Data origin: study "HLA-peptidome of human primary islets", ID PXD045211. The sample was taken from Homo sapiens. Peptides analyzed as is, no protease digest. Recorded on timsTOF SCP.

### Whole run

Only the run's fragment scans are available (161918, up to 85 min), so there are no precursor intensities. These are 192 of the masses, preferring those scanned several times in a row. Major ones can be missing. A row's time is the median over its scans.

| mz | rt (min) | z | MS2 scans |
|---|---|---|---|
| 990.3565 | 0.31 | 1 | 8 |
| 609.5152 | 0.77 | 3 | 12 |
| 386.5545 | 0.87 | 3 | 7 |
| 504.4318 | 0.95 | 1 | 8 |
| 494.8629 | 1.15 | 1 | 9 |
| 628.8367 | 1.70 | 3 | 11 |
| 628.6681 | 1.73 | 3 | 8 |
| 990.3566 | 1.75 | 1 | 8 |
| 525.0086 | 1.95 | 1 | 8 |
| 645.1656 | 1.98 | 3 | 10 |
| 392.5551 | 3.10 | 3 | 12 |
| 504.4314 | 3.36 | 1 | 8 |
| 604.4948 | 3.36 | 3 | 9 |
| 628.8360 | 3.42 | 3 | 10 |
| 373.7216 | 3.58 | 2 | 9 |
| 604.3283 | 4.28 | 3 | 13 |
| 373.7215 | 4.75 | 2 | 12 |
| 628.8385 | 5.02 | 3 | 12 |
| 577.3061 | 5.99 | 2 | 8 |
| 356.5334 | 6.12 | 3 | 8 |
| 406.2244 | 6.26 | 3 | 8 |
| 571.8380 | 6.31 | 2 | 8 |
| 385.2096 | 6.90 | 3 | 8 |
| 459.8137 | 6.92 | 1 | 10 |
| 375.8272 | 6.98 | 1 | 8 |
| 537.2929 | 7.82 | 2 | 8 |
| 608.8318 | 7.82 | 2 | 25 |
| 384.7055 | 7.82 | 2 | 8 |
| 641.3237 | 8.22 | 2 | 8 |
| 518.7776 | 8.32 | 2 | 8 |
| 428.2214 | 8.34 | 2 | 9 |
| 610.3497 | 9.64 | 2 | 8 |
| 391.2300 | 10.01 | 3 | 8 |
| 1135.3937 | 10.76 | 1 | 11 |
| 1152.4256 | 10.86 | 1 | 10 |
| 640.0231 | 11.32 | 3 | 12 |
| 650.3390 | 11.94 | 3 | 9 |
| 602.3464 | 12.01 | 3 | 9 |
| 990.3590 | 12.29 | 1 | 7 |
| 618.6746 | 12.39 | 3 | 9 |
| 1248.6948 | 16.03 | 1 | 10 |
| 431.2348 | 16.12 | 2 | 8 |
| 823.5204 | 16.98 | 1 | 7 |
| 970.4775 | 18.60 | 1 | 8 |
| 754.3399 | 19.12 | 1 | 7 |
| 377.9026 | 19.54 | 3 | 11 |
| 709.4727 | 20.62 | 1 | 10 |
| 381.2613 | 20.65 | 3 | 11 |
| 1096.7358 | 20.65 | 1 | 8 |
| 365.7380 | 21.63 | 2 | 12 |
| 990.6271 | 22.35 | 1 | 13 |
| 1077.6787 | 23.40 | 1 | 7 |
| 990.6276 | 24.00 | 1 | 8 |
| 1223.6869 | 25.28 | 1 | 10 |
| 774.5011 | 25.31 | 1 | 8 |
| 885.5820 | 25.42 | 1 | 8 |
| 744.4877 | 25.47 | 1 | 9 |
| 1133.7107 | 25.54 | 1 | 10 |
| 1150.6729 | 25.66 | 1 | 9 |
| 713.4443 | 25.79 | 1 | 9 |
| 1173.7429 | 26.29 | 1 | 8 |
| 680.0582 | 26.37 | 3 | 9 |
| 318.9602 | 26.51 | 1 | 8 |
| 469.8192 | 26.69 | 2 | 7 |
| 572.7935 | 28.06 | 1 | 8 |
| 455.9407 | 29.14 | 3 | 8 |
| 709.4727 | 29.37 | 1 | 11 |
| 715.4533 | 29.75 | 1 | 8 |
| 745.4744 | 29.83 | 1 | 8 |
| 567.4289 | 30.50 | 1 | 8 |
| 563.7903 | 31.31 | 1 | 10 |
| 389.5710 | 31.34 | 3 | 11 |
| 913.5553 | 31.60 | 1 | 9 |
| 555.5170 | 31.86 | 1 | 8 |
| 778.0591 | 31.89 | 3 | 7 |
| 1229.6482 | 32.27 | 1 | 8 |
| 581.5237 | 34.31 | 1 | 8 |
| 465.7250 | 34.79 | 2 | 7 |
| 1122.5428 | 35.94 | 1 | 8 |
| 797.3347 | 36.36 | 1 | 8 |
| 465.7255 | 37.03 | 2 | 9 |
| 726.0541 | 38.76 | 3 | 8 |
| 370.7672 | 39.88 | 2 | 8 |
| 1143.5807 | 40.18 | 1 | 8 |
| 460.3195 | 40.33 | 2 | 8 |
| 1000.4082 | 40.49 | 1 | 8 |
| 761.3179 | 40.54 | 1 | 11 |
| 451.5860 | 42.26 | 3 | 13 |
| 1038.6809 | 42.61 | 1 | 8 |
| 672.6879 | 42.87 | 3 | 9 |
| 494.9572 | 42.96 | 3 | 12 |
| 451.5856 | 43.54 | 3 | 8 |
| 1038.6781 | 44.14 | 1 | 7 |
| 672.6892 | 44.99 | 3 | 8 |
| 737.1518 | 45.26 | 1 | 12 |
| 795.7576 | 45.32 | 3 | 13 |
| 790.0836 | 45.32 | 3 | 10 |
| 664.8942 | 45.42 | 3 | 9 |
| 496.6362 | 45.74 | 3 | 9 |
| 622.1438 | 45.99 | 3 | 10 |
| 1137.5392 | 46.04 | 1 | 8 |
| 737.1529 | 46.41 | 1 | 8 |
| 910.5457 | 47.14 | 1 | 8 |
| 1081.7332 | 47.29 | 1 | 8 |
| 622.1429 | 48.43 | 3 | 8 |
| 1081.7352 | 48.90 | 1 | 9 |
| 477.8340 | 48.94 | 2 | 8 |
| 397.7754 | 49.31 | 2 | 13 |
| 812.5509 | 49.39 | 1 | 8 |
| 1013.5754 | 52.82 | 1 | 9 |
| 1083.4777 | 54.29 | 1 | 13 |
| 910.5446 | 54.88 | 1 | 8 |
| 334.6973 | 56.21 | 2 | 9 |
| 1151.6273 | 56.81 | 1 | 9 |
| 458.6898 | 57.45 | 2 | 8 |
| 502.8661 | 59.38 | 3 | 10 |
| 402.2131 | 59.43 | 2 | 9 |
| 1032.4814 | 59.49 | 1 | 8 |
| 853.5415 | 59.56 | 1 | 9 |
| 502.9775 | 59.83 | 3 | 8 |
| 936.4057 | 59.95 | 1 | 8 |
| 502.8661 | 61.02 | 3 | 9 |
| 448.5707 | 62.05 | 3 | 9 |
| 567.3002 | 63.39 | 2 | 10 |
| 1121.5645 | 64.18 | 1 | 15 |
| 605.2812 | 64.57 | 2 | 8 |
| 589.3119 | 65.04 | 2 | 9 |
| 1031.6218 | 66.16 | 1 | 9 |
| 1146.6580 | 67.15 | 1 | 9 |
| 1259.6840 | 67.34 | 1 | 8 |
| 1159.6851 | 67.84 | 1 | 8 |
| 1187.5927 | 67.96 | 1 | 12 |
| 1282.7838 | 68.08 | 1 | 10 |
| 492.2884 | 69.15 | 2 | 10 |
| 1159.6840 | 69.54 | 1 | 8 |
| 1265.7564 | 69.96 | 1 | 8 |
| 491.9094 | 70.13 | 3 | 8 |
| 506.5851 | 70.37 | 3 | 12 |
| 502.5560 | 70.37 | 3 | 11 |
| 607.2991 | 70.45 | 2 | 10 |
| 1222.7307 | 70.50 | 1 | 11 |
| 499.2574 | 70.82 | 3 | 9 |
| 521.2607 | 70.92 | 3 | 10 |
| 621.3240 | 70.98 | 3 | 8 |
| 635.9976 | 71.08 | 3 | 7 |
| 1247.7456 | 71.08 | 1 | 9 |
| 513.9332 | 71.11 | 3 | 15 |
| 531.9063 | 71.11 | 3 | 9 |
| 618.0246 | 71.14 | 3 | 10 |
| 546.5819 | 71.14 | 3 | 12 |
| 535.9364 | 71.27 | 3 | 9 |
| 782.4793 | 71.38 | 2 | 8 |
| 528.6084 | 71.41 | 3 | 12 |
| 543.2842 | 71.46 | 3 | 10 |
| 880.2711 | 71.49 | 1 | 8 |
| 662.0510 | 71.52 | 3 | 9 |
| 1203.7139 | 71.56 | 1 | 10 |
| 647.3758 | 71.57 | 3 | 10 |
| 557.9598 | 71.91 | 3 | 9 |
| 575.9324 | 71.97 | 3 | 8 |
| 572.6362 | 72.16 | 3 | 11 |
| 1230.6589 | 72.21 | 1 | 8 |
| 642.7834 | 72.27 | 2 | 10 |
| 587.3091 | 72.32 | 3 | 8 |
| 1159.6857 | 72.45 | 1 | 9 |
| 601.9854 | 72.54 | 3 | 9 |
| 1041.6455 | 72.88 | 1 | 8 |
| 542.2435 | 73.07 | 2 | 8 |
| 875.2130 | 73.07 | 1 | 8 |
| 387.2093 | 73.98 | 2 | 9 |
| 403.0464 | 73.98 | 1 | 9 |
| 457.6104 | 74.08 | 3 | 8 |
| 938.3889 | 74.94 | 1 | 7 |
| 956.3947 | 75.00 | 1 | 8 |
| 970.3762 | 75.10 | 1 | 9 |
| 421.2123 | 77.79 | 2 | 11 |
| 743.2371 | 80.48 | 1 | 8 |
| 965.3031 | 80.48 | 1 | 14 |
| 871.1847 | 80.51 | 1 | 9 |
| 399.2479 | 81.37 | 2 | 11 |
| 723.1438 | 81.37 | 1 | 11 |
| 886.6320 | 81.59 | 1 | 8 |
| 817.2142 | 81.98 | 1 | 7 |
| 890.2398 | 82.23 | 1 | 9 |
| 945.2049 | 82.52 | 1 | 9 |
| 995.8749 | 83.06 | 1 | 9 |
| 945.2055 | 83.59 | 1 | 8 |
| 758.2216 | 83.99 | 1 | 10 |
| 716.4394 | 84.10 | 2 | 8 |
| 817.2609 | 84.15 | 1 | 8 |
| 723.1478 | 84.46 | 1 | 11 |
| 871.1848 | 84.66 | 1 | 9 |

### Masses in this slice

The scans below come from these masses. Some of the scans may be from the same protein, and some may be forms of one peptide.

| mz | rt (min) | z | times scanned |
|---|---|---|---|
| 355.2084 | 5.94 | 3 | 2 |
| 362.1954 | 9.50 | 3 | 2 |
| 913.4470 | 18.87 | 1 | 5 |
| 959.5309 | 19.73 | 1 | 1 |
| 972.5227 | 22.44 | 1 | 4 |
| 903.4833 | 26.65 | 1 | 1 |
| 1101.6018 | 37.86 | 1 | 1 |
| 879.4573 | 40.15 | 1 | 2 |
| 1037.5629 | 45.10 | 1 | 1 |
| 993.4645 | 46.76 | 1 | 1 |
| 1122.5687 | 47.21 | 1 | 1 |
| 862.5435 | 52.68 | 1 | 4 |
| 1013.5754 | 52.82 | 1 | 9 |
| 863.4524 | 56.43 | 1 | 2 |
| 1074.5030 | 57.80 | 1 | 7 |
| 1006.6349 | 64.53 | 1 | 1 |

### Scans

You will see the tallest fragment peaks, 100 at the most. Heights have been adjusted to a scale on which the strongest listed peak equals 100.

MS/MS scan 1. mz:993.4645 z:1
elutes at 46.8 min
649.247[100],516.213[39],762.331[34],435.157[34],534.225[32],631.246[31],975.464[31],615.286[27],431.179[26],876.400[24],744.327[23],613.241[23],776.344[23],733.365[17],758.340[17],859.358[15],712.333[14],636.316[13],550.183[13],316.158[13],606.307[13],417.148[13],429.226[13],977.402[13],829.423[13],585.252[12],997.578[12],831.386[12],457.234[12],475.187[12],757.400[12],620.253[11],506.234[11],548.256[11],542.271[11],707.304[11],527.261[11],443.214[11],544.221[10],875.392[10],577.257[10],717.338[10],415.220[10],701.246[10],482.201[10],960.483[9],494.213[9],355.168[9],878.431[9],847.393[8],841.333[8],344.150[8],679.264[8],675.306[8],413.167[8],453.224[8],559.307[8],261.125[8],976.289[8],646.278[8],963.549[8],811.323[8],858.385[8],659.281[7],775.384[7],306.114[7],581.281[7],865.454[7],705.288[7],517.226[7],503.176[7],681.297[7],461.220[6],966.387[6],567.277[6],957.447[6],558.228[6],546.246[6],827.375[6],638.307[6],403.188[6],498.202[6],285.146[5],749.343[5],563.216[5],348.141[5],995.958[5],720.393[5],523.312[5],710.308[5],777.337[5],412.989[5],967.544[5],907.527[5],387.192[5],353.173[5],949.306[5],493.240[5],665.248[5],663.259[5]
Peptide matches:
  SMSEVDLNV | 99%
Matched peaks:
  649.247 b6
  516.213 b5-H2O
  762.331 b7
  435.157 b4
  534.225 b5
  631.246 b6-H2O
  975.464 parent-H2O
  431.179 int. SEVD
  876.400 b8
  744.327 b7-H2O
  758.340 y7-NH3
  859.358 b8-NH3
  417.148 b4-H2O
  457.234 int. EVDL
  506.234 a5
  542.271 y5-NH3
  443.214 y4-NH3
  344.150 int. EVD
  559.307 y5
  858.385 b8-H2O
  775.384 y7
  306.114 b3

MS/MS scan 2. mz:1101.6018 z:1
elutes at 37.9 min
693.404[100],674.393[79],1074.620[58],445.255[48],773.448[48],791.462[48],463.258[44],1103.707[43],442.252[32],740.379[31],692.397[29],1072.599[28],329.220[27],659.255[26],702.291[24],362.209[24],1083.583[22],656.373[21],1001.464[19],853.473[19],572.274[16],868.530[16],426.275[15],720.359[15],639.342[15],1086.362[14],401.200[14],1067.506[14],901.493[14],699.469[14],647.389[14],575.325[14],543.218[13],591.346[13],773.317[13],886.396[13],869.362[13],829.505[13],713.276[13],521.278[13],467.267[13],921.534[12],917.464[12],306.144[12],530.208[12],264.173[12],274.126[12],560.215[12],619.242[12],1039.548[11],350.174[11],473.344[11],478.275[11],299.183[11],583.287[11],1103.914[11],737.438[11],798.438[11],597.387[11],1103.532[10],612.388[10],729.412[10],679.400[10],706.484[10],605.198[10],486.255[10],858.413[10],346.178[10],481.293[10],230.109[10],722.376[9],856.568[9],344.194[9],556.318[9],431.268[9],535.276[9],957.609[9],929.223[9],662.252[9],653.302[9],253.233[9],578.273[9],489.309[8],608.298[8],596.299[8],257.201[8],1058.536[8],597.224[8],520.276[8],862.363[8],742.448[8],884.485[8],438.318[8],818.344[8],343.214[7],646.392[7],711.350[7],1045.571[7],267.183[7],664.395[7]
Peptide matches:
  FTITKTVEY | 99%
Matched peaks:
  674.393 b6-H2O
  445.255 b4-H2O
  773.448 b7-H2O
  791.462 b7
  463.258 b4
  740.379 y6
  692.397 b6
  329.220 int. KTV
  362.209 b3
  1083.583 parent-H2O
  853.473 y7
  639.342 y5
  591.346 b5
  722.376 y6-H2O
  664.395 a6

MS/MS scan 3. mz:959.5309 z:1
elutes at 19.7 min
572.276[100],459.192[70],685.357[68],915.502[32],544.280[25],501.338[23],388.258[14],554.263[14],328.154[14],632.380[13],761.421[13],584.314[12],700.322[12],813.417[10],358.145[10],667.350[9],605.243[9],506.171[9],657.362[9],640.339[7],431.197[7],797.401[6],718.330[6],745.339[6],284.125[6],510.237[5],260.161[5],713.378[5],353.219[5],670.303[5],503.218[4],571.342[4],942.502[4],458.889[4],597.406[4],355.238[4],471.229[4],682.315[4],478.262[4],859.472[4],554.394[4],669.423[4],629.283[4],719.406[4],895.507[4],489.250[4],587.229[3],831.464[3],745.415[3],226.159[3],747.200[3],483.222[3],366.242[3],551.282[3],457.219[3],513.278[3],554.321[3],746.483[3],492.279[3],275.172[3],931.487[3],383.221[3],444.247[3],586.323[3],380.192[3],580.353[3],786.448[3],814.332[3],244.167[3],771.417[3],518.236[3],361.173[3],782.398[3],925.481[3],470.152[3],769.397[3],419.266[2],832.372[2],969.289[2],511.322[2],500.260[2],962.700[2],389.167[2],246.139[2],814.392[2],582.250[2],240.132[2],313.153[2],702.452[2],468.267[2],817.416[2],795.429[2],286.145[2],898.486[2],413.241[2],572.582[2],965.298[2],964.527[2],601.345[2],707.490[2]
Peptide matches:
  TPEMIIQK | 99%
Matched peaks:
  572.276 b5
  459.192 b4
  685.357 b6
  544.280 a5
  501.338 y4
  388.258 y3
  554.263 b5-H2O
  328.154 b3
  632.380 y5
  761.421 y6
  584.314 int. PEMII
  813.417 b7
  358.145 int. PEM
  667.350 b6-H2O
  657.362 a6
  431.197 a4
  942.502 parent-NH3
  355.238 int. IIQ
  471.229 int. PEMI
  275.172 y2

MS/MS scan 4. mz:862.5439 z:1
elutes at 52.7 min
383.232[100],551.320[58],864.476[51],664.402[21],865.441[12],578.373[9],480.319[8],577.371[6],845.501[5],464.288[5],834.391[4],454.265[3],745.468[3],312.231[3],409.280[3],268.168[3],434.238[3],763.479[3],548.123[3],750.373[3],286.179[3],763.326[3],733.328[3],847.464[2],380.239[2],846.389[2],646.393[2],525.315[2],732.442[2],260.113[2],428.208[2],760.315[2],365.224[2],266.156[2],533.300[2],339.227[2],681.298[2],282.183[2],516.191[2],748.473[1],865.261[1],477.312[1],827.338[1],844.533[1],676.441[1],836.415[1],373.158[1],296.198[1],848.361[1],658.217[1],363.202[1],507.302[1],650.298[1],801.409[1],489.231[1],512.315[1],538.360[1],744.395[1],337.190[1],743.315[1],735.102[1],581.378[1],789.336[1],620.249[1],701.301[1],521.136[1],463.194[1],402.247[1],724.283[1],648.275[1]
Peptide matches:
  VVLPAPPAV | 99%
Matched peaks:
  383.232 y4
  551.320 y6
  664.402 y7
  480.319 b5
  577.371 b6
  845.501 parent-NH3
  454.265 y5
  745.468 b8
  312.231 b3
  409.280 b4
  268.168 y3-H2O
  434.238 int. PAPPA
  763.479 y8
  286.179 y3
  365.224 y4-H2O
  282.183 int. LPA
  844.533 parent-H2O
  363.202 int. PAPP
  337.190 int. APPA

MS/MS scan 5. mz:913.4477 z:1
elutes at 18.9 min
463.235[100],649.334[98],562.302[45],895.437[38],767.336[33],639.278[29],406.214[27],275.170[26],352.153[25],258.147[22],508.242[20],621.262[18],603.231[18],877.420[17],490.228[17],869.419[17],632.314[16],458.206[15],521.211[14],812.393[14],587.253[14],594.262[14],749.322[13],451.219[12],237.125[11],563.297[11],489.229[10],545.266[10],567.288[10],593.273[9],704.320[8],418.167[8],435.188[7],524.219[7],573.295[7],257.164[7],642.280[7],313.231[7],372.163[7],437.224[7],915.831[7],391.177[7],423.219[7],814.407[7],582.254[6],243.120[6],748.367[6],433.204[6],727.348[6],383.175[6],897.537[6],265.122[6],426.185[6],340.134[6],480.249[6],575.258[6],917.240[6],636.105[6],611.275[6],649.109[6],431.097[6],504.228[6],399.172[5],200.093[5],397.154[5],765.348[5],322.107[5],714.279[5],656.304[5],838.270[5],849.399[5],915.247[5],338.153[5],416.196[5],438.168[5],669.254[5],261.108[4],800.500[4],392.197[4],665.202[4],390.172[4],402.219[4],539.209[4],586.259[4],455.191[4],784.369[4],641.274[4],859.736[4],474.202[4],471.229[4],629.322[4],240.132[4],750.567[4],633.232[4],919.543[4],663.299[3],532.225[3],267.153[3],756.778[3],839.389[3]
Peptide matches:
  TYSVGMQK | 99%
Matched peaks:
  463.235 y4
  649.334 y6
  562.302 y5
  895.437 parent-H2O
  767.336 b7
  639.278 b6
  406.214 y3
  275.170 y2
  352.153 b3
  508.242 b5
  621.262 b6-H2O
  490.228 b5-H2O
  632.314 y6-NH3
  812.393 y7
  749.322 b7-H2O
  451.219 b4
  237.125 a2
  563.297 y5 iso1
  545.266 y5-NH3
  257.164 y2-H2O
  423.219 a4
  433.204 b4-H2O
  265.122 b2
  480.249 a5
  416.196 int. VGMQ

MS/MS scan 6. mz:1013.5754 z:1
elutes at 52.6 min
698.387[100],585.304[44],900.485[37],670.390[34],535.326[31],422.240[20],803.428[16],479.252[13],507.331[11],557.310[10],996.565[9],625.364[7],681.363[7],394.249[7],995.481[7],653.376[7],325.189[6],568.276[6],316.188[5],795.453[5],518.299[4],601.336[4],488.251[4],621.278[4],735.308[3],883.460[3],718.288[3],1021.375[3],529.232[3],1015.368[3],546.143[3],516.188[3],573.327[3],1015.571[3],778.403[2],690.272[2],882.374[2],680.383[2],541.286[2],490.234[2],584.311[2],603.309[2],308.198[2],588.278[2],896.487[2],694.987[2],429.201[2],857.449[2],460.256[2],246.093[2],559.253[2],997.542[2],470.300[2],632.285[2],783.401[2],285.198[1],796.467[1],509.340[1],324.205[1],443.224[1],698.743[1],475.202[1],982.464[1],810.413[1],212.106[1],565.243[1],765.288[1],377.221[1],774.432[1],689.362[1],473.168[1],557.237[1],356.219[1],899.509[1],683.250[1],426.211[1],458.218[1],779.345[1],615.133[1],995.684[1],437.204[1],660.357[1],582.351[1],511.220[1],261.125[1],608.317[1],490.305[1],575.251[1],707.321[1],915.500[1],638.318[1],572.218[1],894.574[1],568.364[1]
Peptide matches:
  LPPNLYPTV | 99%
Matched peaks:
  698.387 b6
  585.304 int. PPNLY
  900.485 y8
  670.390 a6
  535.326 b5
  422.240 b4
  803.428 y7
  479.252 y4
  507.331 a5
  681.363 b6-NH3
  394.249 a4
  325.189 int. PNL
  316.188 y3
  518.299 b5-NH3
  488.251 int. PNLY
  883.460 y8-NH3
  680.383 b6-H2O
  308.198 b3
  896.487 b8
  212.106 int. PN
  261.125 int. YP

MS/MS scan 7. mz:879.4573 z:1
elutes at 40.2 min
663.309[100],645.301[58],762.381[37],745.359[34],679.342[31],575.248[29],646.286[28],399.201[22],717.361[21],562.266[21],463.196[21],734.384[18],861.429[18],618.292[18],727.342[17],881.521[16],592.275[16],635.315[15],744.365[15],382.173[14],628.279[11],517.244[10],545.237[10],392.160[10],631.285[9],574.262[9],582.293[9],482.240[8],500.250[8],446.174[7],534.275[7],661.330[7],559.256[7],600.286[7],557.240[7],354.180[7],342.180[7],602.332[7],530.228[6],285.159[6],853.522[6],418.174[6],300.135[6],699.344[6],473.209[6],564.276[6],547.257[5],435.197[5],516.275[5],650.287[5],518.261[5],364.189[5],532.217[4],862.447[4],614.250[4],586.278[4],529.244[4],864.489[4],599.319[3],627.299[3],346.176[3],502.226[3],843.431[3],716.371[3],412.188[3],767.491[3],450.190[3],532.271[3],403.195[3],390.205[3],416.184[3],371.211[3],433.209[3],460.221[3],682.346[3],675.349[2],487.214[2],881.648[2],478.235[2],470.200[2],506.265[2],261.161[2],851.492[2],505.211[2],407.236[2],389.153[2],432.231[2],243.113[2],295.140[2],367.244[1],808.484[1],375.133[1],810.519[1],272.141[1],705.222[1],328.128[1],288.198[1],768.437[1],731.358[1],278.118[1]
Peptide matches:
  SLYGGNAVV | 99%
Matched peaks:
  663.309 b7
  645.301 b7-H2O
  762.381 b8
  745.359 b8-NH3
  679.342 y7
  575.248 b6-NH3
  646.286 b7-NH3
  734.384 a8
  592.275 b6
  635.315 a7
  744.365 b8-H2O
  392.160 int. YGGN
  574.262 b6-H2O
  342.180 int. GNAV
  285.159 int. NAV
  300.135 int. GGNA
  564.276 a6
  516.275 y6
  364.189 b3
  862.447 parent-NH3
  403.195 b4-H2O
  460.221 b5-H2O
  478.235 b5
  243.113 int. GNA
  288.198 y3
  278.118 int. YGG

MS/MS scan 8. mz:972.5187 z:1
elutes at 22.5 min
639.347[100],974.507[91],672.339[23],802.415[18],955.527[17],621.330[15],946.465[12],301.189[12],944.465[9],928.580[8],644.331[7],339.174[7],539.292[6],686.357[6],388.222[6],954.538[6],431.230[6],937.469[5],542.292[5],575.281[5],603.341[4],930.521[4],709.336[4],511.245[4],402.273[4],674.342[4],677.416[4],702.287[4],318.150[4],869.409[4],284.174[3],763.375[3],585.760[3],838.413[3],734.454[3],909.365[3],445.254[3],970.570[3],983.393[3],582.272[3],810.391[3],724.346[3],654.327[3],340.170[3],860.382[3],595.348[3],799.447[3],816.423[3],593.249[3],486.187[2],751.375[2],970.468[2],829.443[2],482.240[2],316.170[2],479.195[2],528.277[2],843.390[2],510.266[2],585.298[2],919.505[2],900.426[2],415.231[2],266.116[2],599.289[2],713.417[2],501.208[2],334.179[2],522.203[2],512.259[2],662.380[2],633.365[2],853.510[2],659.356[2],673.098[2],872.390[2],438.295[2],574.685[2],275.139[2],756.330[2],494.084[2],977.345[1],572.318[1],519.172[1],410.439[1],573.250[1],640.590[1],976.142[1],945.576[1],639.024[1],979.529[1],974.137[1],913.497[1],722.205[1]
Peptide matches:
  GIYPPGSPGK | 99%
Matched peaks:
  639.347 y7
  672.339 b7
  802.415 y8
  621.330 y7-H2O
  301.189 y3
  339.174 int. PPGS
  388.222 y4
  431.230 b4
  542.292 y6
  654.327 b7-H2O
  751.375 b8-H2O
  528.277 b5
  510.266 b5-H2O
  585.298 b6
  334.179 b3

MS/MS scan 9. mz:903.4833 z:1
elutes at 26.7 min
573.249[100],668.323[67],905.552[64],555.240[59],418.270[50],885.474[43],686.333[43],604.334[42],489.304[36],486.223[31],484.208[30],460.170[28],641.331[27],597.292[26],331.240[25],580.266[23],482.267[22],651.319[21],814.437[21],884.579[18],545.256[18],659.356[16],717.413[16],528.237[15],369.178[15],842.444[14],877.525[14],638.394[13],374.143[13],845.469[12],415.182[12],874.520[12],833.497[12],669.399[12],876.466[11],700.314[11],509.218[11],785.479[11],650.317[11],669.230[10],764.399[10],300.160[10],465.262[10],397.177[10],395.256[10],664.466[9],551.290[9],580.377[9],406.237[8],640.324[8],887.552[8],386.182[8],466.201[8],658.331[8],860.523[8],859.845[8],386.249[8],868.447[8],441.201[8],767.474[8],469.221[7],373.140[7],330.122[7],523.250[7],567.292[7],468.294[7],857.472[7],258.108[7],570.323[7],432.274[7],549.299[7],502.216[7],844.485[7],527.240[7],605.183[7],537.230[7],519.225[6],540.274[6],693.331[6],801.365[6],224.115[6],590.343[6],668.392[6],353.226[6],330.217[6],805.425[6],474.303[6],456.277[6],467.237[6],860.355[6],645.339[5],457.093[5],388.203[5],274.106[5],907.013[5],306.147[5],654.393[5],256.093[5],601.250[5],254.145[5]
Peptide matches:
  GEIDASLKA | 99%
Matched peaks:
  573.249 b6
  668.323 b7-H2O
  555.240 b6-H2O
  418.270 y4
  885.474 parent-H2O
  686.333 b7
  604.334 y6
  489.304 y5
  486.223 b5
  331.240 y3
  814.437 b8
  545.256 a6
  717.413 y7
  415.182 b4
  300.160 b3
  397.177 b4-H2O
  274.106 int. DAS
  256.093 int. DAS-H2O

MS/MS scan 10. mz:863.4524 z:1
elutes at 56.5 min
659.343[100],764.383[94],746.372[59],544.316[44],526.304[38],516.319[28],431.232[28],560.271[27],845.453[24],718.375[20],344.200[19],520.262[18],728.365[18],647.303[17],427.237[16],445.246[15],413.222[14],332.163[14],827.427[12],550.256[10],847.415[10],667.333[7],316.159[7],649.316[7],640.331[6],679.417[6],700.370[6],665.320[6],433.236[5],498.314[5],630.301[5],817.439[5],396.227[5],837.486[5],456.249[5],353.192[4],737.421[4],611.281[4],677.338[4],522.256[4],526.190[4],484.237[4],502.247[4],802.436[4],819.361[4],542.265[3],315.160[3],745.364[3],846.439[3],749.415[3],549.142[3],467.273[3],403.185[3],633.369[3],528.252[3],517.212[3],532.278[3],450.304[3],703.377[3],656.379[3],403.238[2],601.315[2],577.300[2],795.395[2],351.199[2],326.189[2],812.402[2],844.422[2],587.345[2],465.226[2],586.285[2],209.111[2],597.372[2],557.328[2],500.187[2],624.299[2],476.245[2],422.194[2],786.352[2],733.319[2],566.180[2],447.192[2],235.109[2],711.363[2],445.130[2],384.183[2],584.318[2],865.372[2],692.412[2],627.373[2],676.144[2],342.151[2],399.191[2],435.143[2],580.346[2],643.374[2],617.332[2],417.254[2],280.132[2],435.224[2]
Peptide matches:
  VPFSLDSV | 99%
Matched peaks:
  659.343 b6
  764.383 y7
  746.372 b7
  544.316 b5
  526.304 b5-H2O
  516.319 a5
  431.232 b4
  560.271 int. PFSLD
  845.453 parent-H2O
  718.375 a7
  344.200 b3
  520.262 y5
  728.365 b7-H2O
  647.303 int. PFSLDS
  445.246 int. PFSL
  413.222 b4-H2O
  332.163 int. PFS
  667.333 y6
  649.316 y6-H2O
  433.236 y4
  502.247 y5-H2O
  846.439 parent-NH3
  403.185 int. SLDS
  403.238 a4
  235.109 int. FS

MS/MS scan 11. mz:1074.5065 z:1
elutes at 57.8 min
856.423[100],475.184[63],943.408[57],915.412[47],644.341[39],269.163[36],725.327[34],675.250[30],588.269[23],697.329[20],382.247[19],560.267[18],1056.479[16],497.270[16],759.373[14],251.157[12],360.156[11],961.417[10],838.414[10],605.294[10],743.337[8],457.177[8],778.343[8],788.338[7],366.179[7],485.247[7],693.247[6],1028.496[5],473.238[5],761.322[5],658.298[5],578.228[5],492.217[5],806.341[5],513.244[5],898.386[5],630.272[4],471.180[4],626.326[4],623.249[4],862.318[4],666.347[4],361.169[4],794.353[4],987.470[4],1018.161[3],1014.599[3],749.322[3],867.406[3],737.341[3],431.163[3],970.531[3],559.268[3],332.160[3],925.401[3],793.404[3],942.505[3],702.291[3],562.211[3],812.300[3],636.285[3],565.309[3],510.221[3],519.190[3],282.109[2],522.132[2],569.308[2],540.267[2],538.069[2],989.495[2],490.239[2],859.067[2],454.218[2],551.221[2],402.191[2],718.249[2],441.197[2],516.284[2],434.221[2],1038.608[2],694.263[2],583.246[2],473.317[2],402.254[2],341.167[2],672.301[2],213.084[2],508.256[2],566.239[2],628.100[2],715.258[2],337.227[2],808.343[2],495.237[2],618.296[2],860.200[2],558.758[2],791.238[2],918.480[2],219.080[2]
Peptide matches:
  SMPDFDLHL | 99%
Matched peaks:
  856.423 y7
  475.184 int. PDFD
  943.408 b8
  915.412 a8
  644.341 y5
  269.163 y2
  725.327 int. PDFDLH
  675.250 b6-H2O
  588.269 int. PDFDL
  382.247 y3
  1056.479 parent-H2O
  497.270 y4
  759.373 y6
  360.156 int. PDF
  838.414 y7-H2O
  778.343 a7
  788.338 b7-H2O
  366.179 int. DLH
  693.247 b6
  578.228 b5
  806.341 b7
  513.244 int. FDLH
  626.326 y5-H2O
  987.470 y8
  431.163 b4
  925.401 b8-H2O
  213.084 int. PD
  219.080 b2

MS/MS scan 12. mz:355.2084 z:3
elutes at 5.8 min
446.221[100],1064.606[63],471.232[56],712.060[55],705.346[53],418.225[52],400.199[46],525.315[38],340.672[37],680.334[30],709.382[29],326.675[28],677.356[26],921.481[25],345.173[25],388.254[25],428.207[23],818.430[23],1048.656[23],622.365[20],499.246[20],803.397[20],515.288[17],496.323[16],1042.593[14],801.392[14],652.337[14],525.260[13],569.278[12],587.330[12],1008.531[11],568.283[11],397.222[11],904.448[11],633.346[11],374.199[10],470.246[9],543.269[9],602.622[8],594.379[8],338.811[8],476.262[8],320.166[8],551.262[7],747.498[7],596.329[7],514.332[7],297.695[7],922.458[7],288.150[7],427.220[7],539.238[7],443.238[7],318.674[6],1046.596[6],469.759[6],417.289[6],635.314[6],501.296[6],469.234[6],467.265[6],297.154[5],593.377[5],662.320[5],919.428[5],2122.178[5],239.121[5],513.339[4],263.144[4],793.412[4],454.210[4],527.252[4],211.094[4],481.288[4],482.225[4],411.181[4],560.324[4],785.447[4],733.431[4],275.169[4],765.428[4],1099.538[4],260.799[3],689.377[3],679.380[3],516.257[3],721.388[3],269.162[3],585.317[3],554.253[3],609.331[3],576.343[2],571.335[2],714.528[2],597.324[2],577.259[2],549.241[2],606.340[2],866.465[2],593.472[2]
Peptide matches:
  RQDAPHLVK | 99%
Matched peaks:
  471.232 b4
  705.346 b6
  400.199 b3
  677.356 a6
  818.430 b7
  496.323 y4
  801.392 b7-NH3
  568.283 b5
  551.262 b5-NH3
  443.238 a4
  593.377 y5
  454.210 b4-NH3
  576.343 y5-NH3

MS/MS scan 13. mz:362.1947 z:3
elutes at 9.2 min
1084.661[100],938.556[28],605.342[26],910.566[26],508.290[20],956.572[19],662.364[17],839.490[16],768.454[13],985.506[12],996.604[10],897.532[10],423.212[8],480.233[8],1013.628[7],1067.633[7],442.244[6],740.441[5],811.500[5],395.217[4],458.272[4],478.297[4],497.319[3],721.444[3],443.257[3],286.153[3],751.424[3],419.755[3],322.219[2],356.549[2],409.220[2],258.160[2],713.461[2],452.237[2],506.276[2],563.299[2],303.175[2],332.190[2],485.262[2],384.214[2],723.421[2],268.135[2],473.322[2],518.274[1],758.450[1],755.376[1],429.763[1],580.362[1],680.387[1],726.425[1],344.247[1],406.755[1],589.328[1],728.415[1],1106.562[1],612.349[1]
Peptide matches:
  REHGPFRSV | 99%
Matched peaks:
  605.342 y5
  508.290 y4
  662.364 y6
  423.212 b3
  480.233 b4
  395.217 a3
  286.153 b2
  258.160 a2
  452.237 a4
  303.175 y5++

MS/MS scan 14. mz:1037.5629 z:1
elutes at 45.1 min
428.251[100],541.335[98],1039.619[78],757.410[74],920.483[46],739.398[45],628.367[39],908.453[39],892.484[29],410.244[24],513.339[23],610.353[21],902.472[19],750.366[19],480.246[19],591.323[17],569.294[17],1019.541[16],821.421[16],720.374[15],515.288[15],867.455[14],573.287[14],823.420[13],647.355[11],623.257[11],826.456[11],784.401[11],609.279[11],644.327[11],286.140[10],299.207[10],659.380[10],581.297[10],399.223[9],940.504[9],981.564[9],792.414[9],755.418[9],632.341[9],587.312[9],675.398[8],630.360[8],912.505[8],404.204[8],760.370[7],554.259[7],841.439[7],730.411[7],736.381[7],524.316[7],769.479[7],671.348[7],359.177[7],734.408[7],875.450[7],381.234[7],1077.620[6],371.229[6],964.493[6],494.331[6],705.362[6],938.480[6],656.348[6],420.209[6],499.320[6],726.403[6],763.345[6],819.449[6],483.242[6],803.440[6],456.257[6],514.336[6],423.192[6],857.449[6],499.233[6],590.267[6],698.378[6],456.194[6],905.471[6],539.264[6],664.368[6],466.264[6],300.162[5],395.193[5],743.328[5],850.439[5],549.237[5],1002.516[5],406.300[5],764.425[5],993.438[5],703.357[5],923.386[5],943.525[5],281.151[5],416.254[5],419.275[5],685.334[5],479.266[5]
Peptide matches:
  GLKELSEYV | 99%
Matched peaks:
  428.251 b4
  541.335 b5
  757.410 b7
  920.483 b8
  739.398 b7-H2O
  628.367 b6
  892.484 a8
  410.244 b4-H2O
  513.339 a5
  610.353 b6-H2O
  902.472 b8-H2O
  1019.541 parent-H2O
  867.455 y7
  299.207 b3
  524.316 b5-NH3
  371.229 int. LKE
  514.336 a5 iso1
  281.151 y2

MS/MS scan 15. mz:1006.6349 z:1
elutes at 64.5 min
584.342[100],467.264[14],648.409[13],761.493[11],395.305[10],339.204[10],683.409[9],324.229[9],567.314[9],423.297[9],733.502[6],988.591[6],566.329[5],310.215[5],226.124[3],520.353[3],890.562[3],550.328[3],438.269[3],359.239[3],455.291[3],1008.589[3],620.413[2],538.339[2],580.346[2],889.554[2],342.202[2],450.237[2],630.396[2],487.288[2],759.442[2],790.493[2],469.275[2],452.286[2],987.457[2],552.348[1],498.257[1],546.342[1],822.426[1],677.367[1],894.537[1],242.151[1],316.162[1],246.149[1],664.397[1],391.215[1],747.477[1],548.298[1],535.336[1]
Peptide matches:
  LPIVPQLQV | 99%
Matched peaks:
  584.342 y5
  467.264 int. PQLQ
  648.409 b6
  761.493 b7
  395.305 a4
  339.204 int. PQL
  683.409 y6
  324.229 b3
  567.314 y5-NH3
  423.297 b4
  733.502 a7
  310.215 int. PIV
  520.353 b5
  438.269 int. IVPQ
  620.413 a6
  889.554 b8
  630.396 b6-H2O
  487.288 y4
  469.275 y4-H2O
  242.151 int. QL
  246.149 y2

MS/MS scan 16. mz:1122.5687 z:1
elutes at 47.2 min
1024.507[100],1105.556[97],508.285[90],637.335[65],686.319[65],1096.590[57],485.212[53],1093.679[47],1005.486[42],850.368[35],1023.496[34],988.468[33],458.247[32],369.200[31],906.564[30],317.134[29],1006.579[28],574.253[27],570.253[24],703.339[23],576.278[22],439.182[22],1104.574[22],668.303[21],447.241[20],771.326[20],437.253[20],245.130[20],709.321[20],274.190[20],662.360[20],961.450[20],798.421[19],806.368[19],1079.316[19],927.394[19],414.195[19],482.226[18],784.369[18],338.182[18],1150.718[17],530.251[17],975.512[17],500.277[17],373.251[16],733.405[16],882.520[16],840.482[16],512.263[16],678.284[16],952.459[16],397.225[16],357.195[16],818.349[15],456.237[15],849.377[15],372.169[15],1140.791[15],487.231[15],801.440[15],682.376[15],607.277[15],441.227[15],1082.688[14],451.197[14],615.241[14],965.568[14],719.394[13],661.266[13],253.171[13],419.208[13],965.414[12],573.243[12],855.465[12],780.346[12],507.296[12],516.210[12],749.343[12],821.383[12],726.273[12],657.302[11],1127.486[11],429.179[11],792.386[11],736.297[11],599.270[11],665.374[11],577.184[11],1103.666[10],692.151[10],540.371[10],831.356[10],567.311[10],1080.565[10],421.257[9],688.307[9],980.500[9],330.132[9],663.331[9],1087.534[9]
Peptide matches:
  GLWEEAYRV | 99%
Matched peaks:
  637.335 y5
  686.319 b6
  1005.486 b8
  988.468 b8-NH3
  668.303 b6-H2O
  437.253 y3
  274.190 y2
  952.459 y7
  357.195 b3
  849.377 b7
  516.210 int. WEEA
  821.383 a7
  330.132 int. EEA

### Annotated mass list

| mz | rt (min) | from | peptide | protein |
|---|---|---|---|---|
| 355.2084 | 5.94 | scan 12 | RQDAPHLVK | RPS6KA3 |
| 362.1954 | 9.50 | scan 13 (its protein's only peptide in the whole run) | REHGPFRSV | EEPD1 (rests on one peptide) |
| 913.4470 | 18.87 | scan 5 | TYSVGMQK | RHPN2P1 (or a close relative) |
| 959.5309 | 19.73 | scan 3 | TPEMIIQK | AHNAK |
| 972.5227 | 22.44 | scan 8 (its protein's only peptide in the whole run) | GIYPPGSPGK | SNAPIN (rests on one peptide) |
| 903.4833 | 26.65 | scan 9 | GEIDASLKA | AHNAK |
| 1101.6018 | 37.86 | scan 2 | FTITKTVEY | RPS6KA3 |
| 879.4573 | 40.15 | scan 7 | SLYGGNAVV | ATP6AP2 |
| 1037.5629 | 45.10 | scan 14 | GLKELSEYV | BZW1 |
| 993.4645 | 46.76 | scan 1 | SMSEVDLNV | AHNAK |
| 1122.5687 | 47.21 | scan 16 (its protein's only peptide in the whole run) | GLWEEAYRV | IFT172 (rests on one peptide) |
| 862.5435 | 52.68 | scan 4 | VVLPAPPAV | RANBP9 |
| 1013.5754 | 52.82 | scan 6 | LPPNLYPTV | RANBP9 |
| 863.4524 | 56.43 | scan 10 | VPFSLDSV | ATP6AP2 |
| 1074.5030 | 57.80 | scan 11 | SMPDFDLHL | AHNAK |
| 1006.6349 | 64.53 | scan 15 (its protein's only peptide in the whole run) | LPIVPQLQV | MAP3K1 (rests on one peptide) |

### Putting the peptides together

- Scans 1, 3, 9 and 11: 4 peptides of Neuroblast differentiation-associated protein AHNAK (AHNAK, Q09666). These scans cover residues 490-497, 570-578, 2580-2588 and 5049-5057 of its 5890 residues.
- Scans 2 and 12: 2 peptides of Ribosomal protein S6 kinase alpha-3 (RPS6KA3, P51812). These scans cover residues 521-529 and 692-700 of its 740 residues.
- Scans 4 and 6: 2 peptides of Ran-binding protein 9 (RANBP9, Q96S59). These scans cover residues 33-41 and 308-316 of its 729 residues.
- Scans 7 and 10: 2 peptides of Renin receptor (ATP6AP2, O75787). These scans cover residues 102-109 and 253-261 of its 350 residues.